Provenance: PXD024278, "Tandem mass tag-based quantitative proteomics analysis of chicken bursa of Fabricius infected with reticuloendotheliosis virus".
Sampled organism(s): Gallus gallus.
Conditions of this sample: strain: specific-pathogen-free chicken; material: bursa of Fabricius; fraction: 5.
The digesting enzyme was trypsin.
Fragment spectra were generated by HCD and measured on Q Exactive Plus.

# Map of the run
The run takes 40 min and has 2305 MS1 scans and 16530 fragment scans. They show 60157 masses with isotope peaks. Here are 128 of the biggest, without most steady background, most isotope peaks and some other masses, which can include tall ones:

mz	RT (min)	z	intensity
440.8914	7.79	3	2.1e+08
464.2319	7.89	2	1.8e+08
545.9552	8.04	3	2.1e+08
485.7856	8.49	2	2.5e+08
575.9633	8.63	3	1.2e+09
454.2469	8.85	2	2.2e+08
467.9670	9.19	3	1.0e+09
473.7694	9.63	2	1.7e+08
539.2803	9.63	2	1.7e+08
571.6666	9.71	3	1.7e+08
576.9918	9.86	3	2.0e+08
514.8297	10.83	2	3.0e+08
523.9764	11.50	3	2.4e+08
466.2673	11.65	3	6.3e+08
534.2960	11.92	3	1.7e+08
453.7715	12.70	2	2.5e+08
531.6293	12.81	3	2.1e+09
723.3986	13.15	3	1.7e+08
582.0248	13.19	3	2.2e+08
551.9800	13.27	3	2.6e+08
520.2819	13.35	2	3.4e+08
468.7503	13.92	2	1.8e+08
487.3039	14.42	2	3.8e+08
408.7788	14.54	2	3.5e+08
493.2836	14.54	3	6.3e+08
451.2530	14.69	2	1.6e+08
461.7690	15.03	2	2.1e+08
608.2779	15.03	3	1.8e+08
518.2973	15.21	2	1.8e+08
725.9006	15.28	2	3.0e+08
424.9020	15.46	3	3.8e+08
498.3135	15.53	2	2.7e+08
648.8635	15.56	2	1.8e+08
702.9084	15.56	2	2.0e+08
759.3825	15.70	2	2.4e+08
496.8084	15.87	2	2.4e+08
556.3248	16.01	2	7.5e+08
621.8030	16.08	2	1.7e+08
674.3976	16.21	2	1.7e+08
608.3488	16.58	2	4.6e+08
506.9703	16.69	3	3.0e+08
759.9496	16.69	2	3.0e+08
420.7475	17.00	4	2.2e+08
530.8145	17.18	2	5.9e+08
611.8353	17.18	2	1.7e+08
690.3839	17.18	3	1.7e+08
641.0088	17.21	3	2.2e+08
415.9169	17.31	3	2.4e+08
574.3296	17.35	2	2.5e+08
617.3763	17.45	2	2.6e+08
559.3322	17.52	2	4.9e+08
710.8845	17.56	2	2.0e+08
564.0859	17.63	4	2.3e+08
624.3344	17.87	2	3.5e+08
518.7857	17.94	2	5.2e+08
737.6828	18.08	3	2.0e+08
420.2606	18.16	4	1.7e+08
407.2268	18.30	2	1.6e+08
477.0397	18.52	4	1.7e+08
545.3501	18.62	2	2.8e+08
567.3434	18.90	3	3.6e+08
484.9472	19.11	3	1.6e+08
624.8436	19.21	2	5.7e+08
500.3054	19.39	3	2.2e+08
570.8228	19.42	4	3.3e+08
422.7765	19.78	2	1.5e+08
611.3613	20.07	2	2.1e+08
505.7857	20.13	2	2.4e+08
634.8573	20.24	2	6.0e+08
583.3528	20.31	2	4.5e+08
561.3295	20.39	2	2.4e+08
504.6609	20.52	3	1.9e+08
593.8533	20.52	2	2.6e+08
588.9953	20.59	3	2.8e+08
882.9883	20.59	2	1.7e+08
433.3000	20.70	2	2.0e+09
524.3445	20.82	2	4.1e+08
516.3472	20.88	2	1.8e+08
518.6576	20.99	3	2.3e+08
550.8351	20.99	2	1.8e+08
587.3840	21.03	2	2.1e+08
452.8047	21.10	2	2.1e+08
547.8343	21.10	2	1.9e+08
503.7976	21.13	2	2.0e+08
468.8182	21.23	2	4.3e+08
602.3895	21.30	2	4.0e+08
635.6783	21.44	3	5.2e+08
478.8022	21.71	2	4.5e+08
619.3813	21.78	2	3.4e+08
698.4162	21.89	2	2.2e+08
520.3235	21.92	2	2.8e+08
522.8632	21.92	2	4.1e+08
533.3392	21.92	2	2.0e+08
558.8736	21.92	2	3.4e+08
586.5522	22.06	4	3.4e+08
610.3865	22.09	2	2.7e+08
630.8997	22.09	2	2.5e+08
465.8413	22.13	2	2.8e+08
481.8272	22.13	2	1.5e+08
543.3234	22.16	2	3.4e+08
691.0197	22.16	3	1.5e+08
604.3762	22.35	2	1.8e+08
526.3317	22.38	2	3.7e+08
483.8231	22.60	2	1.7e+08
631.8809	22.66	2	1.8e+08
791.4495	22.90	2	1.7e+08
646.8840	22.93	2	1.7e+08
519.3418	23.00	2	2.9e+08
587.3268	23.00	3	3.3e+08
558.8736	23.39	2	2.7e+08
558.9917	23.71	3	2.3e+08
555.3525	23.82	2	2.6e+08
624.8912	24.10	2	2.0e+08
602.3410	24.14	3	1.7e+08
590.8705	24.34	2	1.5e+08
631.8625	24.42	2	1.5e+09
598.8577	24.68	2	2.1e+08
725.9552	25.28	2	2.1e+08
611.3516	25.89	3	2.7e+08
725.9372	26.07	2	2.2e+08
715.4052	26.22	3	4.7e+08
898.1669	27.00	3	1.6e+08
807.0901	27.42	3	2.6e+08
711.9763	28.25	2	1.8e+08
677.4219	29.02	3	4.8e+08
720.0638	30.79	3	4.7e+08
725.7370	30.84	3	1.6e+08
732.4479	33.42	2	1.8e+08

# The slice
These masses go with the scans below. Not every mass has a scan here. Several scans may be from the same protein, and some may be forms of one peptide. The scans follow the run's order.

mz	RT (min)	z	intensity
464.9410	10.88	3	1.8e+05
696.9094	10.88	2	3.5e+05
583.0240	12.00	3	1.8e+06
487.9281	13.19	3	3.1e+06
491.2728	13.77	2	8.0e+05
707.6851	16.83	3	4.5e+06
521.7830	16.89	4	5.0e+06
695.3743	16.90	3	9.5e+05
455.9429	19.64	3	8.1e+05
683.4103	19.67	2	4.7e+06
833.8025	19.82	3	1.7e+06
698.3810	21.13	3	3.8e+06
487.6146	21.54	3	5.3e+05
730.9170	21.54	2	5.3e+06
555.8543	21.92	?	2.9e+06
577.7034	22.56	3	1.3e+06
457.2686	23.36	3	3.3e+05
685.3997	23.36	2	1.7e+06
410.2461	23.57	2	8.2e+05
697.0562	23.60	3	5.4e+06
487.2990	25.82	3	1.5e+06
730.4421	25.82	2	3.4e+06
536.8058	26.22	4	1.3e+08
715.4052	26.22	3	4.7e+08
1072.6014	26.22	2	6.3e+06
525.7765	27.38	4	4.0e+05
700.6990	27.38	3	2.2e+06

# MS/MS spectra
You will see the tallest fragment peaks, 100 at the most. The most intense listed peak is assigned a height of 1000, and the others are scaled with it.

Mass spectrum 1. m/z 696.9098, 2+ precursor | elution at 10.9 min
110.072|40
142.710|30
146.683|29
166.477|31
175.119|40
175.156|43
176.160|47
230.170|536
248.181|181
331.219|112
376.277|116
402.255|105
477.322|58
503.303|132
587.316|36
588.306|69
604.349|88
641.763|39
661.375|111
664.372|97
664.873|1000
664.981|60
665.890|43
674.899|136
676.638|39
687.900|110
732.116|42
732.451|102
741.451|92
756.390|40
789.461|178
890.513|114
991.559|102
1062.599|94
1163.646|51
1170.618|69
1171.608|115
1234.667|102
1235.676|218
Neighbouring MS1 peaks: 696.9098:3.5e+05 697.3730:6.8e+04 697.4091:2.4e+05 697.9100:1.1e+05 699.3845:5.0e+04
Labelled peaks:
y1 +K[+229.1629] 376.277
y2 +T 477.322
y5 +PGT 732.451
y6 +G 789.461
y7 +T 890.513
y8 +T 991.559
y9 +A 1062.599
b1 +[+229.1629]-T 331.219
b2 +A 402.255
b3 +T 503.303
b4 +T 604.349
b5 +G 661.375
precursor-H2O^2 687.900
cleaved tag 230.170
Match: [+229.1629]-TATTGPGTTK[+229.1629] (high)

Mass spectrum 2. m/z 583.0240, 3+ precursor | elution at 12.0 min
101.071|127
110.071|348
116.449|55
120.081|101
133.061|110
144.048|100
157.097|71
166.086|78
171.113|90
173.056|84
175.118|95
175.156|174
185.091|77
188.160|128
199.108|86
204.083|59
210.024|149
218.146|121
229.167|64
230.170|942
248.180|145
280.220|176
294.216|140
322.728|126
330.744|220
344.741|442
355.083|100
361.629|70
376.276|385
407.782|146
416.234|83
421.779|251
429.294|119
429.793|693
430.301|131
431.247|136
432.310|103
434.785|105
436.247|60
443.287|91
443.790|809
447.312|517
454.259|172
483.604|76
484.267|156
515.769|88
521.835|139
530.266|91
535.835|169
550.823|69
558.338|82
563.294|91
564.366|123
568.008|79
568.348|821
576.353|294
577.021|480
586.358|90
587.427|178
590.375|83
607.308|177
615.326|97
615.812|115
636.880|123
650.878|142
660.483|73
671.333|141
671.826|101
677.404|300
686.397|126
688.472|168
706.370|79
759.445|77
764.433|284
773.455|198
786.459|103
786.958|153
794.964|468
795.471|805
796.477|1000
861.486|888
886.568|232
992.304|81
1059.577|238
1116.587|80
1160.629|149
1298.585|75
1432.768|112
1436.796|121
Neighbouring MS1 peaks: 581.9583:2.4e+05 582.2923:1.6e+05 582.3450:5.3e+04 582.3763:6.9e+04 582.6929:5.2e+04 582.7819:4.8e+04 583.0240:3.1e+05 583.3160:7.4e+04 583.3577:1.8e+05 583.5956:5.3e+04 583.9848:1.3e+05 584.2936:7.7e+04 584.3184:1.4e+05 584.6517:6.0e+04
Labelled peaks:
y1 +K[+229.1629] 376.276
y2 +A 447.312
y3 +E 576.353
y4 +T 677.404
y5 +S 764.433
y6 +P 861.486
y6^2 431.247
y8 +PT 1059.577
y9 +T 1160.629
b1 +[+229.1629]-K[+229.1629] 587.427
b1^2 294.216
b2 +T 688.472
b2^2 344.741
b4 +PT 886.568
b4^2 443.790
b6^2 +PS 535.835
b7^2 +T 586.358
b8^2 +E 650.878
b9^2 +A 686.397
y3-H2O 558.338
b4-H2O^2 434.785
a2 660.483
precursor-H2O^3 577.021
cleaved tag 230.170
Match: [+229.1629]-K[+229.1629]TPTPSTEAK[+229.1629] (high)

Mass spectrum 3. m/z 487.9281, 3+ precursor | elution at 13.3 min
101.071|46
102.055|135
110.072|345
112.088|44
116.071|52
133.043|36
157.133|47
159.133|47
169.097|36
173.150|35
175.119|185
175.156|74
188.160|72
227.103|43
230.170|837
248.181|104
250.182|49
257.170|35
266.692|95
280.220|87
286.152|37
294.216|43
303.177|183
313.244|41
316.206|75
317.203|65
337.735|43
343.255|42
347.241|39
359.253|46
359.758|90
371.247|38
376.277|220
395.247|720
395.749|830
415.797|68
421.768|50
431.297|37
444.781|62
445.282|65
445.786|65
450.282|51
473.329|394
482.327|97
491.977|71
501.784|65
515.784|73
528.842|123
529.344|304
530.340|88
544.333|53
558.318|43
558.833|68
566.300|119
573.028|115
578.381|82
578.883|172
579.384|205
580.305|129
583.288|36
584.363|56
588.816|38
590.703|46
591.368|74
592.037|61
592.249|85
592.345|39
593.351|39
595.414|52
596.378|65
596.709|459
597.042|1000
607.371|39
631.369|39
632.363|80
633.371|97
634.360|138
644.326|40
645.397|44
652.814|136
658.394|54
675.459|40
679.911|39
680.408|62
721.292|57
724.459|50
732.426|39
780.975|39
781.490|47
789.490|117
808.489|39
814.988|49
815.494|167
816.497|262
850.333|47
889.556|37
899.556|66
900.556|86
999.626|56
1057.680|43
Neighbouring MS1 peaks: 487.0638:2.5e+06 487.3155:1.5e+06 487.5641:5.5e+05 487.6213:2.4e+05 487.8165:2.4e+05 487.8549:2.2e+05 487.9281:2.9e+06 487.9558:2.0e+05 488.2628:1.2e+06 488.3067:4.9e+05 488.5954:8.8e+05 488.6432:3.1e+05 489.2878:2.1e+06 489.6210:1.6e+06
Labelled peaks:
y1 +R 175.119
y2 +Q 303.177
y4 +C[+57.0215]E 592.249
y5 +E 721.292
y6 +E 850.333
b1 +[+229.1629]-L 343.255
b2^2 +R 250.182
b4^2 +LE 371.247
b6^2 +EC[+57.0215] 515.784
b7^2 +E 580.305
b8^2 +Q 644.326
y2-NH3 286.152
b2-NH3 482.327
b3-NH3 595.414
b4-NH3 724.459
imm(Q) 101.071
imm(E) 102.055
imm(R-NH3) 112.088
imm(C(cam)) 133.043
cleaved tag 230.170
Match: [+229.1629]-LRLEEC[+57.0215]EQR (fairly high)

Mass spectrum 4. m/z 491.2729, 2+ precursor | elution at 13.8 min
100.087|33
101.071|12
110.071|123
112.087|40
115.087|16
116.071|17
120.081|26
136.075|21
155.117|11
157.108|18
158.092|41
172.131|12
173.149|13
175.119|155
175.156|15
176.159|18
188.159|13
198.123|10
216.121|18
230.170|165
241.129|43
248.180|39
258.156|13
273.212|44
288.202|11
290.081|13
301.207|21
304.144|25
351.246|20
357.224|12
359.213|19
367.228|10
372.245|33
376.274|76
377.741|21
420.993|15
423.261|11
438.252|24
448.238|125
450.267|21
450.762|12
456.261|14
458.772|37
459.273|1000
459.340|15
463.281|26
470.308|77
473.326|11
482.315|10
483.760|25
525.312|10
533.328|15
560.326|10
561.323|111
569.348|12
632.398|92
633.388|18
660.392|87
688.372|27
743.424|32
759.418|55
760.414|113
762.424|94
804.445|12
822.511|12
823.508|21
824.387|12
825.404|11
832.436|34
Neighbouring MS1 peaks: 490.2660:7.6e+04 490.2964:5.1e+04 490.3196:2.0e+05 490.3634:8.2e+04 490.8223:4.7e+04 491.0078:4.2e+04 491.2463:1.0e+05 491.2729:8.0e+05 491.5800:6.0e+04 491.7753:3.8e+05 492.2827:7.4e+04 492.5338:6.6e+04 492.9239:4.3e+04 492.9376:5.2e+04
Labelled peaks: none
Match: unidentified

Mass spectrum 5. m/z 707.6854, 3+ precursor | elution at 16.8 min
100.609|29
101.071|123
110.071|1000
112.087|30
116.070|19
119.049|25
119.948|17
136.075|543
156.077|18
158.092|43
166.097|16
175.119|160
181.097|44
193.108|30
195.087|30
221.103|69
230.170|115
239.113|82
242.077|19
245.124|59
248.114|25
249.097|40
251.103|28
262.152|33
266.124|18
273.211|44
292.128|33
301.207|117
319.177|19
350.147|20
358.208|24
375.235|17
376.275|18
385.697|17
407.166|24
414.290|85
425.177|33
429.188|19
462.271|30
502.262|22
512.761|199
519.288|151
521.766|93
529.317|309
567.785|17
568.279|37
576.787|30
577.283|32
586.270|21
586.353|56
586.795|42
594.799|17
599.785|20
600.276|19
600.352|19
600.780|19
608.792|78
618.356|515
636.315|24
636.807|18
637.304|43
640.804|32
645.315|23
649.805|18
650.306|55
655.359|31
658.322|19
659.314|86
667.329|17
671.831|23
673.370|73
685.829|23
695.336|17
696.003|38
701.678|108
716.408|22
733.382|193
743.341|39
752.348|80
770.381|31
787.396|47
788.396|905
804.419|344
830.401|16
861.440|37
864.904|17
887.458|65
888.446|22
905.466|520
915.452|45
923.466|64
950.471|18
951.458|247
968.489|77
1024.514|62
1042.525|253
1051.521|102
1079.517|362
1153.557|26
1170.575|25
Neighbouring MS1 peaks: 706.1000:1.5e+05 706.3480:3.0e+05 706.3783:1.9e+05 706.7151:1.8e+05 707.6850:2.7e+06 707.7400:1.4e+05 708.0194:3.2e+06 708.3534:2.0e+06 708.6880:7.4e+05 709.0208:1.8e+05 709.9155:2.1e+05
Labelled peaks:
y1 +R 175.119
y2 +S 262.152
y3 +L 375.235
y5 +GS 519.288
y6 +V 618.356
y7 +D 733.382
y8 +A 804.419
y9 +T 905.466
y10 +H 1042.525
y10^2 521.766
y11 +Q 1170.575
y12^2 +Y 667.329
b1 +[+229.1629]-A 301.207
b2 +L 414.290
b3 +D 529.317
b5 +GS 673.370
b6 +D 788.396
b7 +Y 951.458
b8 +Q 1079.517
b9^2 +H 608.792
b10^2 +T 659.314
b12^2 +AD 752.348
y1-NH3 158.092
y2-NH3 245.124
y3-NH3 358.208
y5-NH3 502.262
y8-NH3 787.396
y9-H2O 887.458
y9-NH3 888.446
y10-H2O 1024.514
y10-H2O^2 512.761
y11-NH3 1153.557
y11-H2O^2 576.787
y11-NH3^2 577.283
y12-H2O^2 658.322
b5-H2O 655.359
b6-H2O 770.381
b9-H2O^2 599.785
b9-NH3^2 600.276
b10-H2O^2 650.306
b11-H2O^2 685.829
b12-H2O^2 743.341
b15-H2O^2 864.904
a1 273.211
a7 923.466
a8 1051.521
precursor-H2O^3 701.678
internal HT-H2O 221.103
internal HT 239.113
internal QH 266.124
internal YQ 292.128
internal HTAD 425.177
internal YQH 429.188
imm(Q) 101.071
imm(H) 110.071
imm(R-NH3) 112.087
imm(Y) 136.075
cleaved tag 230.170
b9-NH3^2 iso1 600.780
Match: [+229.1629]-ALDGSDYQHTADVGSLSR (high)

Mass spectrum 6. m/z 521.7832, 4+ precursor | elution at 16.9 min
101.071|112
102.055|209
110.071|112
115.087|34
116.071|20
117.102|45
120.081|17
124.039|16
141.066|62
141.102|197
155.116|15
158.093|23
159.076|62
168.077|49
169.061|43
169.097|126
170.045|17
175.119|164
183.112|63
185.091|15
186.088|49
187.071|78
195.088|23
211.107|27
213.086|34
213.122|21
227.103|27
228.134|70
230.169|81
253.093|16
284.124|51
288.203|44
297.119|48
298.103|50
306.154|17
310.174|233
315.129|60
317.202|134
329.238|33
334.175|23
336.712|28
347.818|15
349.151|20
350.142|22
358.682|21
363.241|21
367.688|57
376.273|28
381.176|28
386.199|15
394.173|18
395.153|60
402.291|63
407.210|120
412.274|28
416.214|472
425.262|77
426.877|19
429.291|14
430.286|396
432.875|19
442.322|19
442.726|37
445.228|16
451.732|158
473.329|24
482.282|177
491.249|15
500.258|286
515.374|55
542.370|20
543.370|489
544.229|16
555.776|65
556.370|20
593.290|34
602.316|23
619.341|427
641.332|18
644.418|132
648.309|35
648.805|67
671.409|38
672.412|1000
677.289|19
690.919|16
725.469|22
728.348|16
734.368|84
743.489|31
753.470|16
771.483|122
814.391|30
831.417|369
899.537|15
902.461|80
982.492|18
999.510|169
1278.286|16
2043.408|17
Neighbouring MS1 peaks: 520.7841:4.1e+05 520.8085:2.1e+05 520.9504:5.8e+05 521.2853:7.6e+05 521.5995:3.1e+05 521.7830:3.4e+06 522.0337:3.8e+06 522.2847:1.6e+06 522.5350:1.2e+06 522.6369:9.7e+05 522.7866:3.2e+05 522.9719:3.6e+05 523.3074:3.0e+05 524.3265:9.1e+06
Labelled peaks:
y1 +R 175.119
y2 +I 288.203
y3 +H 425.262
y4 +G 482.282
y5 +H 619.341
y5^2 310.174
y6 +D 734.368
y6^2 367.688
y7 +P 831.417
y7^2 416.214
y8 +A 902.461
y8^2 451.732
y9 +P 999.510
y9^2 500.258
y11^2 +GE 593.290
b1 +[+229.1629]-S 317.202
b2 +L 430.286
b3 +L 543.370
b4 +E 672.412
b5 +V 771.483
b6 +Q 899.537
y1-NH3 158.093
y5-NH3 602.316
y6-H2O^2 358.682
y7-NH3 814.391
y7-H2O^2 407.210
y8-H2O^2 442.726
y9-NH3 982.492
y9-H2O^2 491.249
y10-H2O^2 555.776
y12-H2O^2 648.309
y12-NH3^2 648.805
b2-H2O 412.274
b5-H2O 753.470
a2 402.291
a3 515.374
a4 644.418
a5 743.489
internal PA-CO 141.102
internal GE-CO 159.076
internal GE-H2O 169.061
internal PA 169.097
internal PD-CO 185.091
internal QG 186.088
internal GE 187.071
internal HG 195.088
internal PD 213.086
internal EP 227.103
internal VQ 228.134
internal DH 253.093
internal GEP 284.124
internal QGE-H2O 297.119
internal QGE 315.129
internal PAPD 381.176
internal HGHI 445.228
internal PDHGH 544.229
imm(Q) 101.071
imm(E) 102.055
imm(H) 110.071
cleaved tag 230.169
Match: [+229.1629]-SLLEVQGEPAPDHGHIR (high)

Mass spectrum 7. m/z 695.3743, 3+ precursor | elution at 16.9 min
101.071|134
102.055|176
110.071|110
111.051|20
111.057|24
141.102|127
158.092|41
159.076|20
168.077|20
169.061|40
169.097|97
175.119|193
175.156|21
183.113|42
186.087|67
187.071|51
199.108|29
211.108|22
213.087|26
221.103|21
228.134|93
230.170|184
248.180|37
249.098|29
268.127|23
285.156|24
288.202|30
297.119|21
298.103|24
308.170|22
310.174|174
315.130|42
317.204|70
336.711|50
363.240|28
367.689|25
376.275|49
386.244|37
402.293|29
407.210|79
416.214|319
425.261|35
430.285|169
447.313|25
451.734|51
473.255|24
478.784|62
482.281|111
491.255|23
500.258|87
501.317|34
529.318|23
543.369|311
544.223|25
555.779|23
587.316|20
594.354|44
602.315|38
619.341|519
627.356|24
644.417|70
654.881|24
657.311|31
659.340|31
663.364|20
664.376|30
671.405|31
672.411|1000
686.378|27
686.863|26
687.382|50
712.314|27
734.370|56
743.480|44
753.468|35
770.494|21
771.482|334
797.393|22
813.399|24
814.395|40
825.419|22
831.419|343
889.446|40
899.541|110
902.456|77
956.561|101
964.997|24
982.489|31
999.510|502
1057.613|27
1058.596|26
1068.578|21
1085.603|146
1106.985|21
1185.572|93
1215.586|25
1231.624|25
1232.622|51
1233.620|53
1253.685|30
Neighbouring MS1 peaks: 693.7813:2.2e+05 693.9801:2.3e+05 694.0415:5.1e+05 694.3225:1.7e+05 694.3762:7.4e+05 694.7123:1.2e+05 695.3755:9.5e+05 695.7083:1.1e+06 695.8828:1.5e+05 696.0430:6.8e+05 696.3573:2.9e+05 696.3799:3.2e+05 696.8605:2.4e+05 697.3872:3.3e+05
The same neutral mass as scan 6, at another charge and at about the same time. Shared peaks include scan 6's y6, y6^2, y7, y7^2, y8, y8^2, y9 and y9^2.
Labelled peaks:
y1 +R 175.119
y2 +I 288.202
y3 +H 425.261
y4 +G 482.281
y5 +H 619.341
y5^2 310.174
y6 +D 734.370
y6^2 367.689
y7 +P 831.419
y7^2 416.214
y8 +A 902.456
y8^2 451.734
y9 +P 999.510
y9^2 500.258
y11 +GE 1185.572
b1 +[+229.1629]-S 317.204
b2 +L 430.285
b3 +L 543.369
b4 +E 672.411
b5 +V 771.482
b6 +Q 899.541
b7 +G 956.561
b8 +E 1085.603
b10 +PA 1253.685
y1-NH3 158.092
y5-NH3 602.315
y7-NH3 814.395
y7-H2O^2 407.210
y9-NH3 982.489
y9-H2O^2 491.255
y10-H2O^2 555.779
b5-H2O 753.468
b8-NH3 1068.578
a2 402.293
a4 644.417
a5 743.480
a8 1057.613
internal PA-CO 141.102
internal GE-CO 159.076
internal GE-H2O 169.061
internal PA 169.097
internal QG 186.087
internal GE 187.071
internal PD 213.087
internal VQ 228.134
internal VQG 285.156
internal QGE-H2O 297.119
internal GHI 308.170
internal QGE 315.130
internal PDHGH 544.223
internal PDHGHI 657.311
imm(Q) 101.071
imm(E) 102.055
imm(H) 110.071
cleaved tag 230.170
Match: [+229.1629]-SLLEVQGEPAPDHGHIR (high)

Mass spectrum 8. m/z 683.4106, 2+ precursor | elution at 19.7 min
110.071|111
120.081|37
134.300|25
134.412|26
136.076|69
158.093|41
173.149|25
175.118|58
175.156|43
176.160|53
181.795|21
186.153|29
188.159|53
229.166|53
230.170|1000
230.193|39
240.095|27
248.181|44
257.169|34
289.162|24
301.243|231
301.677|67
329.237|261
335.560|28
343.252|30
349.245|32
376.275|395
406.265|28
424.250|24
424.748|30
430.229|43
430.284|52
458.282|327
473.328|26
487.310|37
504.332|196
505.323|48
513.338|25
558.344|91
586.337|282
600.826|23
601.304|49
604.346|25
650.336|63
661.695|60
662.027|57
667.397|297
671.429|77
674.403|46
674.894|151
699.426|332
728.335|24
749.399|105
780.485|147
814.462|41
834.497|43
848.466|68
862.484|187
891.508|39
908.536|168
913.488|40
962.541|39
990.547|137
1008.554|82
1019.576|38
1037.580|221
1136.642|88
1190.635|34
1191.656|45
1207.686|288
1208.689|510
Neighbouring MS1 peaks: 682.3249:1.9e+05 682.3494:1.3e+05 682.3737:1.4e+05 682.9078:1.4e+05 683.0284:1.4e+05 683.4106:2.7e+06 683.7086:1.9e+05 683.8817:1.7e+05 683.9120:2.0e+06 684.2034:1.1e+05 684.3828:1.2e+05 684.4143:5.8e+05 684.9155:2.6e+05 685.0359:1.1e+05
Labelled peaks:
y1 +K[+229.1629] 376.275
y2 +Q 504.332
y3 +Y 667.397
y4 +L 780.485
y5 +Q 908.536
y6 +E 1037.580
b1 +[+229.1629]-V 329.237
b2 +E 458.282
b3 +Q 586.337
b4 +L 699.426
b5 +Y 862.484
b6 +Q 990.547
y2-NH3 487.310
y5-NH3 891.508
y6-H2O 1019.576
a1 301.243
a2 430.284
a3 558.344
a4 671.429
precursor-H2O^2 674.403
precursor-NH3^2 674.894
imm(Y) 136.076
cleaved tag 230.170
Match: [+229.1629]-VEQLYQK[+229.1629] (high)

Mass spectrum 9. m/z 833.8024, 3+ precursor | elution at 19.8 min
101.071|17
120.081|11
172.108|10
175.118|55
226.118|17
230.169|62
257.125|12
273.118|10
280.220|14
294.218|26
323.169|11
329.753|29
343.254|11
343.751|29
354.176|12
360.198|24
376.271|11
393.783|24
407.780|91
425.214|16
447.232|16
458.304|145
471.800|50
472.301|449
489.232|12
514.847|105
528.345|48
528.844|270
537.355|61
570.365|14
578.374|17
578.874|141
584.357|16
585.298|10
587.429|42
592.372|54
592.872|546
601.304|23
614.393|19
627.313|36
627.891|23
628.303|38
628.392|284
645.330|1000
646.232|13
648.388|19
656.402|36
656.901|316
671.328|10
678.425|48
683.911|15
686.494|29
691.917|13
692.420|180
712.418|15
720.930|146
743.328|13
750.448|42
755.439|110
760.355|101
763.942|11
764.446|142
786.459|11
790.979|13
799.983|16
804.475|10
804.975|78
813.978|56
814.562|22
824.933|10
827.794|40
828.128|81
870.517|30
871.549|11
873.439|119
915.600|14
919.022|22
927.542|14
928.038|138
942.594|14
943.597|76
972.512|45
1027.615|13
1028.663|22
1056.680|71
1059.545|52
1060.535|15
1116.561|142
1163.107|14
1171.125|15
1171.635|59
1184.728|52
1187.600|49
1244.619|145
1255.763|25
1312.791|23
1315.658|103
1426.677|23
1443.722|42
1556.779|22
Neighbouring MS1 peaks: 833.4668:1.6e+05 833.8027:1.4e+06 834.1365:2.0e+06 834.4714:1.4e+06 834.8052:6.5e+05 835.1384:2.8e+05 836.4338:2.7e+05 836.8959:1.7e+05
Labelled peaks:
y1 +R 175.118
y3 +GQ 360.198
y4 +S 447.232
y6 +PT 645.330
y6^2 323.169
y7 +D 760.355
y8 +I 873.439
y9 +V 972.512
y10 +S 1059.545
y11 +G 1116.561
y12 +A 1187.600
y13 +G 1244.619
y14 +A 1315.658
y15 +Q 1443.722
b1 +[+229.1629]-K[+229.1629] 587.429
b1^2 294.218
b2 +V 686.494
b2^2 343.751
b3 +Q 814.562
b3^2 407.780
b4 +E 943.597
b4^2 472.301
b5 +I 1056.680
b5^2 528.844
b6 +Q 1184.728
b6^2 592.872
b7 +A 1255.763
b7^2 628.392
b8 +G 1312.791
b8^2 656.901
b9^2 +A 692.420
b10^2 +G 720.930
b11^2 +S 764.446
b12^2 +V 813.978
b13^2 +I 870.517
b14^2 +D 928.038
y6-H2O 627.313
y6-NH3 628.303
y7-NH3 743.328
y12-H2O^2 585.298
y15-NH3 1426.677
b6-NH3^2 584.357
b8-NH3^2 648.388
b9-NH3^2 683.911
b10-NH3^2 712.418
b11-H2O^2 755.439
b12-H2O^2 804.975
b14-H2O^2 919.022
a4 915.600
precursor-H2O^3 827.794
precursor-NH3^3 828.128
internal QAG 257.125
internal SGQ 273.118
imm(Q) 101.071
cleaved tag 230.169
Match: [+229.1629]-K[+229.1629]VQEIQAGAGSVIDPTSGQR (high)

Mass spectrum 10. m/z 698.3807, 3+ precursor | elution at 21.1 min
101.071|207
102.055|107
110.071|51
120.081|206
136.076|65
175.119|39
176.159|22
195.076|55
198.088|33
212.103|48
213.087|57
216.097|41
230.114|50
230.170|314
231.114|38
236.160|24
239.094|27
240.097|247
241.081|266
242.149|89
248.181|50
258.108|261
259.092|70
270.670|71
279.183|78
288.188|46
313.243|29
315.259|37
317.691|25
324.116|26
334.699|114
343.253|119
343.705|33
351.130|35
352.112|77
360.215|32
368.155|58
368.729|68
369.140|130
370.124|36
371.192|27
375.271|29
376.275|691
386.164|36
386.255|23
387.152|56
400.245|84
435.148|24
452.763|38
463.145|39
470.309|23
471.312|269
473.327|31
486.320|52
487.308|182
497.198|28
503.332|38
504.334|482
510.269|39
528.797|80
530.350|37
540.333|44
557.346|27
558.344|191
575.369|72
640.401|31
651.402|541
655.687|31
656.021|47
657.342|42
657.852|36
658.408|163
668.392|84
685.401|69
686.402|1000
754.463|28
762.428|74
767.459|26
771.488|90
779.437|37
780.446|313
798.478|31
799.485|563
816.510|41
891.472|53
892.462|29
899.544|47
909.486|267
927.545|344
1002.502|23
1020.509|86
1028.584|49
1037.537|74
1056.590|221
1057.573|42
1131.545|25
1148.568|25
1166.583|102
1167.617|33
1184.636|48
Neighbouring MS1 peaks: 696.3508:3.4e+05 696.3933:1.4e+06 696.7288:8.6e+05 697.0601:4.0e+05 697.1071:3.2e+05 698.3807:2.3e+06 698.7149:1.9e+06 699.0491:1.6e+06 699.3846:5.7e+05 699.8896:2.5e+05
Labelled peaks:
y1 +K[+229.1629] 376.275
y2 +Q 504.334
y3 +F 651.402
y4 +E 780.446
y5 +E 909.486
y6 +Q 1037.537
y7 +E 1166.583
b1 +[+229.1629]-L 343.253
b2 +Q 471.312
b3 +S 558.344
b4 +Q 686.402
b5 +I 799.485
b6 +Q 927.545
b7 +E 1056.590
b8 +Q 1184.636
y2-H2O 486.320
y2-NH3 487.308
y3-NH3^2 317.691
y4-H2O 762.428
y5-H2O 891.472
y5-NH3 892.462
y6-NH3 1020.509
y6-H2O^2 510.269
y7-H2O 1148.568
b3-H2O 540.333
b4-H2O 668.392
b8-NH3 1167.617
a1 315.259
a3 530.350
a4 658.408
a5 771.488
a6 899.544
internal QS-H2O 198.088
internal QS 216.097
internal QE-CO 230.114
internal QE-H2O 240.097
internal EE-H2O 241.081
internal QI 242.149
internal QE 258.108
internal EE 259.092
internal QEQ-H2O 368.155
internal EQE-H2O 369.140
internal IQE 371.192
internal QEQ 386.164
internal EQE 387.152
imm(Q) 101.071
imm(E) 102.055
imm(F) 120.081
cleaved tag 230.170
Match: [+229.1629]-LQSQIQEQEEFQK[+229.1629] (high)

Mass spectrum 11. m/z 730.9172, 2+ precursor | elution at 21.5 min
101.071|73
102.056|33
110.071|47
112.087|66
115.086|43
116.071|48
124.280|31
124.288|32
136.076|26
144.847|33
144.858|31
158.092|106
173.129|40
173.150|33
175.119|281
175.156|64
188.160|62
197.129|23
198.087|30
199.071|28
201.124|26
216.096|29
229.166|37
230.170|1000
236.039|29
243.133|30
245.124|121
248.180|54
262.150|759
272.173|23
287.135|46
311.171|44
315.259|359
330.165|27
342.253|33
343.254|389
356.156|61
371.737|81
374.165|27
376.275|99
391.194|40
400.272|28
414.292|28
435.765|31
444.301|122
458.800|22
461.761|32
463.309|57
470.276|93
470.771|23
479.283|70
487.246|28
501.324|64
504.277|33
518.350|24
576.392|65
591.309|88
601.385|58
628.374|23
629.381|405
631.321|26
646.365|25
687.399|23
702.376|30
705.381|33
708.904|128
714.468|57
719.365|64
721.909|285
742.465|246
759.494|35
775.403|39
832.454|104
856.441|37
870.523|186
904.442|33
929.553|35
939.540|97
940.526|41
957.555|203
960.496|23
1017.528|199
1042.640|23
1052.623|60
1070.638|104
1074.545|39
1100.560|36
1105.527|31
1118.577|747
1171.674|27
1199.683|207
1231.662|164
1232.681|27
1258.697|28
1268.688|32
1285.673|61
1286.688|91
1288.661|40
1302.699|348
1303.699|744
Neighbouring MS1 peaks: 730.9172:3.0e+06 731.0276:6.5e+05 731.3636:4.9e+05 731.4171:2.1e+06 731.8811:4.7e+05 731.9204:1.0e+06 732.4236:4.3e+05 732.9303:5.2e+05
Labelled peaks:
y1 +R 175.119
y2 +S 262.150
y3 +E 391.194
y4 +L 504.277
y5 +S 591.309
y6 +Q 719.365
y7 +L 832.454
y9 +GQ 1017.528
y10 +T 1118.577
b1 +[+229.1629]-I 343.254
b2 +T 444.301
b3 +G 501.324
b4 +Q 629.381
b5 +L 742.465
b6 +Q 870.523
b7 +S 957.555
b8 +L 1070.638
b9 +E 1199.683
y1-NH3 158.092
y2-NH3 245.124
y3-NH3 374.165
y4-NH3 487.246
y10-H2O 1100.560
b7-H2O 939.540
b7-NH3 940.526
b8-H2O 1052.623
a1 315.259
a4 601.385
a5 714.468
a8 1042.640
precursor-H2O^2 721.909
internal SL-CO 173.129
internal QS-H2O 198.087
internal SL 201.124
internal QS 216.096
internal LE 243.133
internal TGQ 287.135
internal SLE 330.165
imm(Q) 101.071
imm(E) 102.056
imm(R-NH3) 112.087
cleaved tag 230.170
Match: [+229.1629]-ITGQLQSLESR (high)

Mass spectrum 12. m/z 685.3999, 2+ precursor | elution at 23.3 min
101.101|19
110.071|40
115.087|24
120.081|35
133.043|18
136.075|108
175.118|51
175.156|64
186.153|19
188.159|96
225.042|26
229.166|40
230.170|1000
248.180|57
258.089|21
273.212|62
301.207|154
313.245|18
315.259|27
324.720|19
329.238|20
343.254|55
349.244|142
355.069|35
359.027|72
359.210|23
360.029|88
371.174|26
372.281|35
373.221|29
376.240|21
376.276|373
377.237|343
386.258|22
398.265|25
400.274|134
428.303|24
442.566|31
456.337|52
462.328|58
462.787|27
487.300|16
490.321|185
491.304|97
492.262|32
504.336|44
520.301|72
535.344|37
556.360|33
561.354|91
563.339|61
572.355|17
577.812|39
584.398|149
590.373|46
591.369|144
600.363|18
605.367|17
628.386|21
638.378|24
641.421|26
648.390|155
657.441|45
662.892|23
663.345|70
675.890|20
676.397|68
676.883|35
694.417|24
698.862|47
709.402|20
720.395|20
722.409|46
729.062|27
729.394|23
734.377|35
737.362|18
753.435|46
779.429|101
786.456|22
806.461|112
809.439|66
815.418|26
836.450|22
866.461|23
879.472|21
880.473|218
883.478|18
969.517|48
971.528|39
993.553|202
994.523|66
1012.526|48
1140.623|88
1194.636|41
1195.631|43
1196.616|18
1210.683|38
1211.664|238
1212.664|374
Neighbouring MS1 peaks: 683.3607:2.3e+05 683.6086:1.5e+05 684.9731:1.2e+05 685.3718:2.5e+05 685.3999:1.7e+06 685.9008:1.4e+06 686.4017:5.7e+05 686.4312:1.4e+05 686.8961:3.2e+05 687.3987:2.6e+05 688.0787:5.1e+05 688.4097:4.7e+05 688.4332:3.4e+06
Labelled peaks:
y1 +K[+229.1629] 376.276
y2 +Q 504.336
y3 +G 561.354
y4 +S 648.390
y5 +M 779.429
y6 +T 880.473
y7 +I 993.553
b1 +[+229.1629]-F 377.237
b2 +I 490.321
b3 +T 591.369
b4 +M 722.409
b5 +S 809.439
b6 +G 866.461
b7 +Q 994.523
y2-NH3 487.300
a1 349.244
a2 462.328
a4 694.417
precursor-H2O^2 676.397
precursor-NH3^2 676.883
imm(F) 120.081
cleaved tag 230.170
Match: [+229.1629]-FITMSGQK[+229.1629] (fairly high)

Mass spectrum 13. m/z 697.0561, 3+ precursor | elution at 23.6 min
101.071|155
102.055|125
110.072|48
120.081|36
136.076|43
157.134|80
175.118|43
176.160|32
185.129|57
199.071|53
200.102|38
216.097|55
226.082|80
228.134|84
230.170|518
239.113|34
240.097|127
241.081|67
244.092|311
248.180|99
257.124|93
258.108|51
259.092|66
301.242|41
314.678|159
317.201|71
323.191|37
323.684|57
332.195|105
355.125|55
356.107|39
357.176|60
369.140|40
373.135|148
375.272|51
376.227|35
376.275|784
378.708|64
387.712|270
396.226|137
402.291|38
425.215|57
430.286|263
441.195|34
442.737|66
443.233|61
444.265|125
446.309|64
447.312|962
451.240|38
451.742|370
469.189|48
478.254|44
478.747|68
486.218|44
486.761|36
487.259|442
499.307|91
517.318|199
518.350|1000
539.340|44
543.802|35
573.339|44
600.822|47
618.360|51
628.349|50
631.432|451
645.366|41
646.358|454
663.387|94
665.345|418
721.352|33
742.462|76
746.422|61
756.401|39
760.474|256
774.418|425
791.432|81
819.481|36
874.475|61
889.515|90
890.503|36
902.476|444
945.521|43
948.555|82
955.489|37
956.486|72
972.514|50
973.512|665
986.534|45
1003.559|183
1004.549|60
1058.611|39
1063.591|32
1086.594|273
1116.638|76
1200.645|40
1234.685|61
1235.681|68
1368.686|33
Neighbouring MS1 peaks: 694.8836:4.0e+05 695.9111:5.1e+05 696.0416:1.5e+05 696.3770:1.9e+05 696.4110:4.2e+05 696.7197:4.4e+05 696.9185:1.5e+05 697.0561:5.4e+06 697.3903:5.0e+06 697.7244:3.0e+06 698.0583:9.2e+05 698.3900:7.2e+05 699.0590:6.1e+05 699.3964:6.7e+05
Labelled peaks:
y1 +K[+229.1629] 376.275
y2 +A 447.312
y3 +A 518.350
y4 +L 631.432
y5 +E 760.474
y6 +E 889.515
y7 +N 1003.559
y8 +L 1116.638
b1 +[+229.1629]-S 317.201
b2 +I 430.286
b3 +S 517.318
b4 +E 646.358
b5 +Q 774.418
b6 +Q 902.476
b7 +A 973.512
b8 +L 1086.594
b9 +N 1200.645
y5-H2O 742.462
y7-NH3 986.534
b3-H2O 499.307
b4-H2O 628.349
b5-H2O 756.401
b7-NH3 956.486
a2 402.291
a5 746.422
a6 874.475
a7 945.521
internal AL-CO 157.134
internal AL 185.129
internal QA 200.102
internal NE-CO 216.097
internal NE-H2O 226.082
internal LN 228.134
internal EQ-H2O 240.097
internal EE-H2O 241.081
internal NE 244.092
internal QQ 257.124
internal EQ 258.108
internal EE 259.092
internal NEE-H2O 355.125
internal LNE 357.176
internal NEE 373.135
internal LNEE 486.218
imm(Q) 101.071
imm(E) 102.055
cleaved tag 230.170
Match: [+229.1629]-SISEQQALNEELAAK[+229.1629] (high)

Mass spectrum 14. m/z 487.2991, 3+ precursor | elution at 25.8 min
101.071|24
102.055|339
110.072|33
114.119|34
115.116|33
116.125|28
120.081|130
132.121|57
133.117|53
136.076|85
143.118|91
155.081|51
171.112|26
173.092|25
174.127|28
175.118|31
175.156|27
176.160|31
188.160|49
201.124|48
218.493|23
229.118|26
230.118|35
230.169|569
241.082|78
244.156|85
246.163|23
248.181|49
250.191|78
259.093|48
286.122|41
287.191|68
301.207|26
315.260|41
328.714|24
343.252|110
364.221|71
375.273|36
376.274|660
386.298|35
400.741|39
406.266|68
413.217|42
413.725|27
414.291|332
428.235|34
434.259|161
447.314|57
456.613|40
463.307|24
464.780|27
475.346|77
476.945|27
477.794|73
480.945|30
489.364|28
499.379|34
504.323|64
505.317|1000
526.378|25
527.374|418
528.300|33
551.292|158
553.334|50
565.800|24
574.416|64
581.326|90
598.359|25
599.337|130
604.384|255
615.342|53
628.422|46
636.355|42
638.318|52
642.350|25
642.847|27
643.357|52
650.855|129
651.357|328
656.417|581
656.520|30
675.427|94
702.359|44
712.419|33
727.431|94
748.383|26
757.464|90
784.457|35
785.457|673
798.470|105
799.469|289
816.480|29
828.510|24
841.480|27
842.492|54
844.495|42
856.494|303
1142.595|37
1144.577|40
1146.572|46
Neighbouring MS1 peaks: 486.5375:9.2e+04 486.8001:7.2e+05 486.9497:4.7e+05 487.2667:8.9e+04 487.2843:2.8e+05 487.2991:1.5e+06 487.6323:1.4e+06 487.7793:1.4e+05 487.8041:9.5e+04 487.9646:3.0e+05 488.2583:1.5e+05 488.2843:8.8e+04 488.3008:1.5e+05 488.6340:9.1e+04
Labelled peaks:
y1 +K[+229.1629] 376.274
y2 +E 505.317
y3 +V 604.384
y4 +A 675.427
b1 +[+229.1629]-L 343.252
b2 +A 414.291
b3 +L 527.374
b4 +E 656.417
b5 +E 785.457
b6 +A 856.494
y2-H2O^2 244.156
a1 315.260
a2 386.298
a3 499.379
a4 628.422
a5 757.464
internal AV-CO 143.118
internal AV 171.112
internal VE-CO 201.124
internal VE 229.118
internal EE-H2O 241.082
internal EE 259.093
imm(E) 102.055
cleaved tag 230.169
Match: [+229.1629]-LALEEAVEK[+229.1629] (high)

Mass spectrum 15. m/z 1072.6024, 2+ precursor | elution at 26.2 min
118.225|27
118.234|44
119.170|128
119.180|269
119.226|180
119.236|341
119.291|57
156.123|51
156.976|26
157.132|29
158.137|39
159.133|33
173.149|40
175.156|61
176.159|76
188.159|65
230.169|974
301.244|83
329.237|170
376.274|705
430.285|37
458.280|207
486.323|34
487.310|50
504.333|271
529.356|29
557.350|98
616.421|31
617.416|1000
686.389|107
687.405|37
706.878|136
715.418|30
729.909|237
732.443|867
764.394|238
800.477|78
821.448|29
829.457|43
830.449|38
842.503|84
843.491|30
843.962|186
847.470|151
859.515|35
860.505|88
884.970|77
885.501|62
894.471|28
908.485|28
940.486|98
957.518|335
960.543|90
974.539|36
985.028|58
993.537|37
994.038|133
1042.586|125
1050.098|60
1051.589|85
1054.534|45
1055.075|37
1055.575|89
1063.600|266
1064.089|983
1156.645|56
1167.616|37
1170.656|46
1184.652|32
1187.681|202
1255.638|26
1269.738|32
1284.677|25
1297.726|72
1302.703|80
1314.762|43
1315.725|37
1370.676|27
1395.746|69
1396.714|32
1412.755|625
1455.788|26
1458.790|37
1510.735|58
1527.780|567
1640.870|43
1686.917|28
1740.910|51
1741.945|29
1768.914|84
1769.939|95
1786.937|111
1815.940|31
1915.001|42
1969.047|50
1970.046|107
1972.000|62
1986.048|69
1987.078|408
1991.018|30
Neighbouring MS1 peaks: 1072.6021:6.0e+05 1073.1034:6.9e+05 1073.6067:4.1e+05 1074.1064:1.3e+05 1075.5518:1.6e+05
Labelled peaks:
y1 +K[+229.1629] 376.274
y2 +Q 504.333
y3 +L 617.416
y4 +D 732.443
y5 +D 847.470
y6 +L 960.543
y8 +NL 1187.681
y9 +D 1302.703
y10 +R 1458.790
y10^2 729.909
y12 +VE 1686.917
y12^2 843.962
y13 +E 1815.940
y13^2 908.485
b1 +[+229.1629]-V 329.237
b2 +E 458.280
b3 +V 557.350
b4 +E 686.389
b6 +RD 957.518
b8 +NL 1184.652
b9 +L 1297.726
b10 +D 1412.755
b10^2 706.878
b11 +D 1527.780
b11^2 764.394
b12 +L 1640.870
b13 +Q 1768.914
b13^2 884.970
y2-H2O 486.323
y2-NH3 487.310
y4-NH3 715.418
y5-H2O 829.457
y5-NH3 830.449
y8-NH3 1170.656
b6-NH3 940.486
b7-NH3 1054.534
b8-NH3 1167.616
a1 301.244
a2 430.285
a3 529.356
a8 1156.645
a9 1269.738
precursor-H2O^2 1063.600
precursor-NH3^2 1064.089
cleaved tag 230.169
Match: [+229.1629]-VEVERDNLLDDLQK[+229.1629] (high)

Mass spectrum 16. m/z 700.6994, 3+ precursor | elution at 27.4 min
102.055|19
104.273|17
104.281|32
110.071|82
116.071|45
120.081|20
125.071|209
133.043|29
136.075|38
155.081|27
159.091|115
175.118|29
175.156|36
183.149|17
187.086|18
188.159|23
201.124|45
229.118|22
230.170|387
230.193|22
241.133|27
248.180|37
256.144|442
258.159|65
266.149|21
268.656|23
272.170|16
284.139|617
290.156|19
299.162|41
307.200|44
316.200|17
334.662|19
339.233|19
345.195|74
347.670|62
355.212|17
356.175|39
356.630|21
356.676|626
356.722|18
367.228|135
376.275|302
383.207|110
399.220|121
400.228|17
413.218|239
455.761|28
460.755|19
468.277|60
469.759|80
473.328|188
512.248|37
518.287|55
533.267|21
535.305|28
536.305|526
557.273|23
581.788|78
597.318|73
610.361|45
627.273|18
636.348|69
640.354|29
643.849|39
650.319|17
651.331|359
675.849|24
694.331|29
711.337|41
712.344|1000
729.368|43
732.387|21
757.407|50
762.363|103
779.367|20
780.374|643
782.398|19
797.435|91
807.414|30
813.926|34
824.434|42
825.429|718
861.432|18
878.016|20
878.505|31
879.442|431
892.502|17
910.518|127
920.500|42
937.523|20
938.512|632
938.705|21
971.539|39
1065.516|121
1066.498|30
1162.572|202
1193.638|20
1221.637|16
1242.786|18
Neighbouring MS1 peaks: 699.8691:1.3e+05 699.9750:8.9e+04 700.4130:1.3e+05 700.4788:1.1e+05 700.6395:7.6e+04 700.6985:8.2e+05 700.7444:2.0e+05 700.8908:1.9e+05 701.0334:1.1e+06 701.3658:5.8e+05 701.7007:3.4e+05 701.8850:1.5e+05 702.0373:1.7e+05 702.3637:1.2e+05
Labelled peaks:
y1 +K[+229.1629] 376.275
y2 +C[+57.0215] 536.305
y2^2 268.656
y3 +D 651.331
y4 +E 780.374
y5 +V 879.442
y6 +W 1065.516
y6^2 533.267
y7 +P 1162.572
y7^2 581.788
b1 +[+229.1629]-H 367.228
b2 +T 468.277
b3 +E 597.318
b3^2 299.162
b4 +D 712.344
b4^2 356.676
b5 +L 825.429
b5^2 413.218
b6 +L 938.512
b6^2 469.759
b7^2 +P 518.287
b8 +W 1221.637
y4-H2O 762.363
y5-H2O 861.432
b3-H2O^2 290.156
b4-H2O 694.331
b4-H2O^2 347.670
b5-H2O 807.414
b6-H2O 920.500
b6-H2O^2 460.755
a1 339.233
a5 797.435
a6 910.518
internal DL-CO 201.124
internal DL 229.118
internal PW-CO 256.144
internal PW 284.139
internal PWV 383.207
internal PWVE 512.248
internal PWVED 627.273
imm(E) 102.055
imm(H) 110.071
imm(C(cam)) 133.043
imm(W) 159.091
cleaved tag 230.170
Match: [+229.1629]-HTEDLLPWVEDC[+57.0215]K[+229.1629] (high)

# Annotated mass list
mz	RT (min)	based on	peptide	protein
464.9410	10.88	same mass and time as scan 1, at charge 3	[+229.1629]-TATTGPGTTK[+229.1629]	MAP1B
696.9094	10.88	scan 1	[+229.1629]-TATTGPGTTK[+229.1629]	MAP1B
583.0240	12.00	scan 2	[+229.1629]-K[+229.1629]TPTPSTEAK[+229.1629]	MAP1B
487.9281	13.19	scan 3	[+229.1629]-LRLEEC[+57.0215]EQR	MACF1
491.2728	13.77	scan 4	no label	-
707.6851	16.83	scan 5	[+229.1629]-ALDGSDYQHTADVGSLSR	MACF1
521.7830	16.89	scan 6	[+229.1629]-SLLEVQGEPAPDHGHIR	MACF1
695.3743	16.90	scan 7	[+229.1629]-SLLEVQGEPAPDHGHIR	MACF1
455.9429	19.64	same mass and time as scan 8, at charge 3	[+229.1629]-VEQLYQK[+229.1629]	MACF1
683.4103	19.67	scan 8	[+229.1629]-VEQLYQK[+229.1629]	MACF1
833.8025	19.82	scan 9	[+229.1629]-K[+229.1629]VQEIQAGAGSVIDPTSGQR	MACF1
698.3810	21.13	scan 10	[+229.1629]-LQSQIQEQEEFQK[+229.1629]	MACF1
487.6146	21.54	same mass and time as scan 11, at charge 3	[+229.1629]-ITGQLQSLESR	MACF1
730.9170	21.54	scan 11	[+229.1629]-ITGQLQSLESR	MACF1
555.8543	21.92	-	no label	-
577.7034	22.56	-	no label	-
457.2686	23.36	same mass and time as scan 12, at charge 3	[+229.1629]-FITMSGQK[+229.1629]	MACF1
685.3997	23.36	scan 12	[+229.1629]-FITMSGQK[+229.1629]	MACF1
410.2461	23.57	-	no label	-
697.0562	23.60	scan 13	[+229.1629]-SISEQQALNEELAAK[+229.1629]	MACF1
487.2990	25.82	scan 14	[+229.1629]-LALEEAVEK[+229.1629]	MACF1
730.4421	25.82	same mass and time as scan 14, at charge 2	[+229.1629]-LALEEAVEK[+229.1629]	MACF1
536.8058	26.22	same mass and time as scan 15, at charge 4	[+229.1629]-VEVERDNLLDDLQK[+229.1629]	DES
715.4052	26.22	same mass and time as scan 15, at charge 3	[+229.1629]-VEVERDNLLDDLQK[+229.1629]	DES
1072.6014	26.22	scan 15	[+229.1629]-VEVERDNLLDDLQK[+229.1629]	DES
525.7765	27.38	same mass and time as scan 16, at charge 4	[+229.1629]-HTEDLLPWVEDC[+57.0215]K[+229.1629]	MACF1
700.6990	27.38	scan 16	[+229.1629]-HTEDLLPWVEDC[+57.0215]K[+229.1629]	MACF1

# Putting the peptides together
- Scans 1 and 2: 2 peptides of Microtubule associated protein 1B (MAP1B, A0A8V0YEB8). These scans cover residues 813-822 and 2428-2437 of its 2562 residues.
- Scans 3, 5, 6, 7, 8, 9, 10, 11, 12, 13, 14 and 16: 11 peptides of Microtubule actin crosslinking factor 1 (MACF1, A0A8V0Z4R2). These scans cover residues 929-935, 1051-1059, 1456-1470, 2565-2584, 2736-2744, 3399-3416, 3827-3834, 3950-3966, 4717-4729, 4799-4811 and 5306-5316 of its 7412 residues.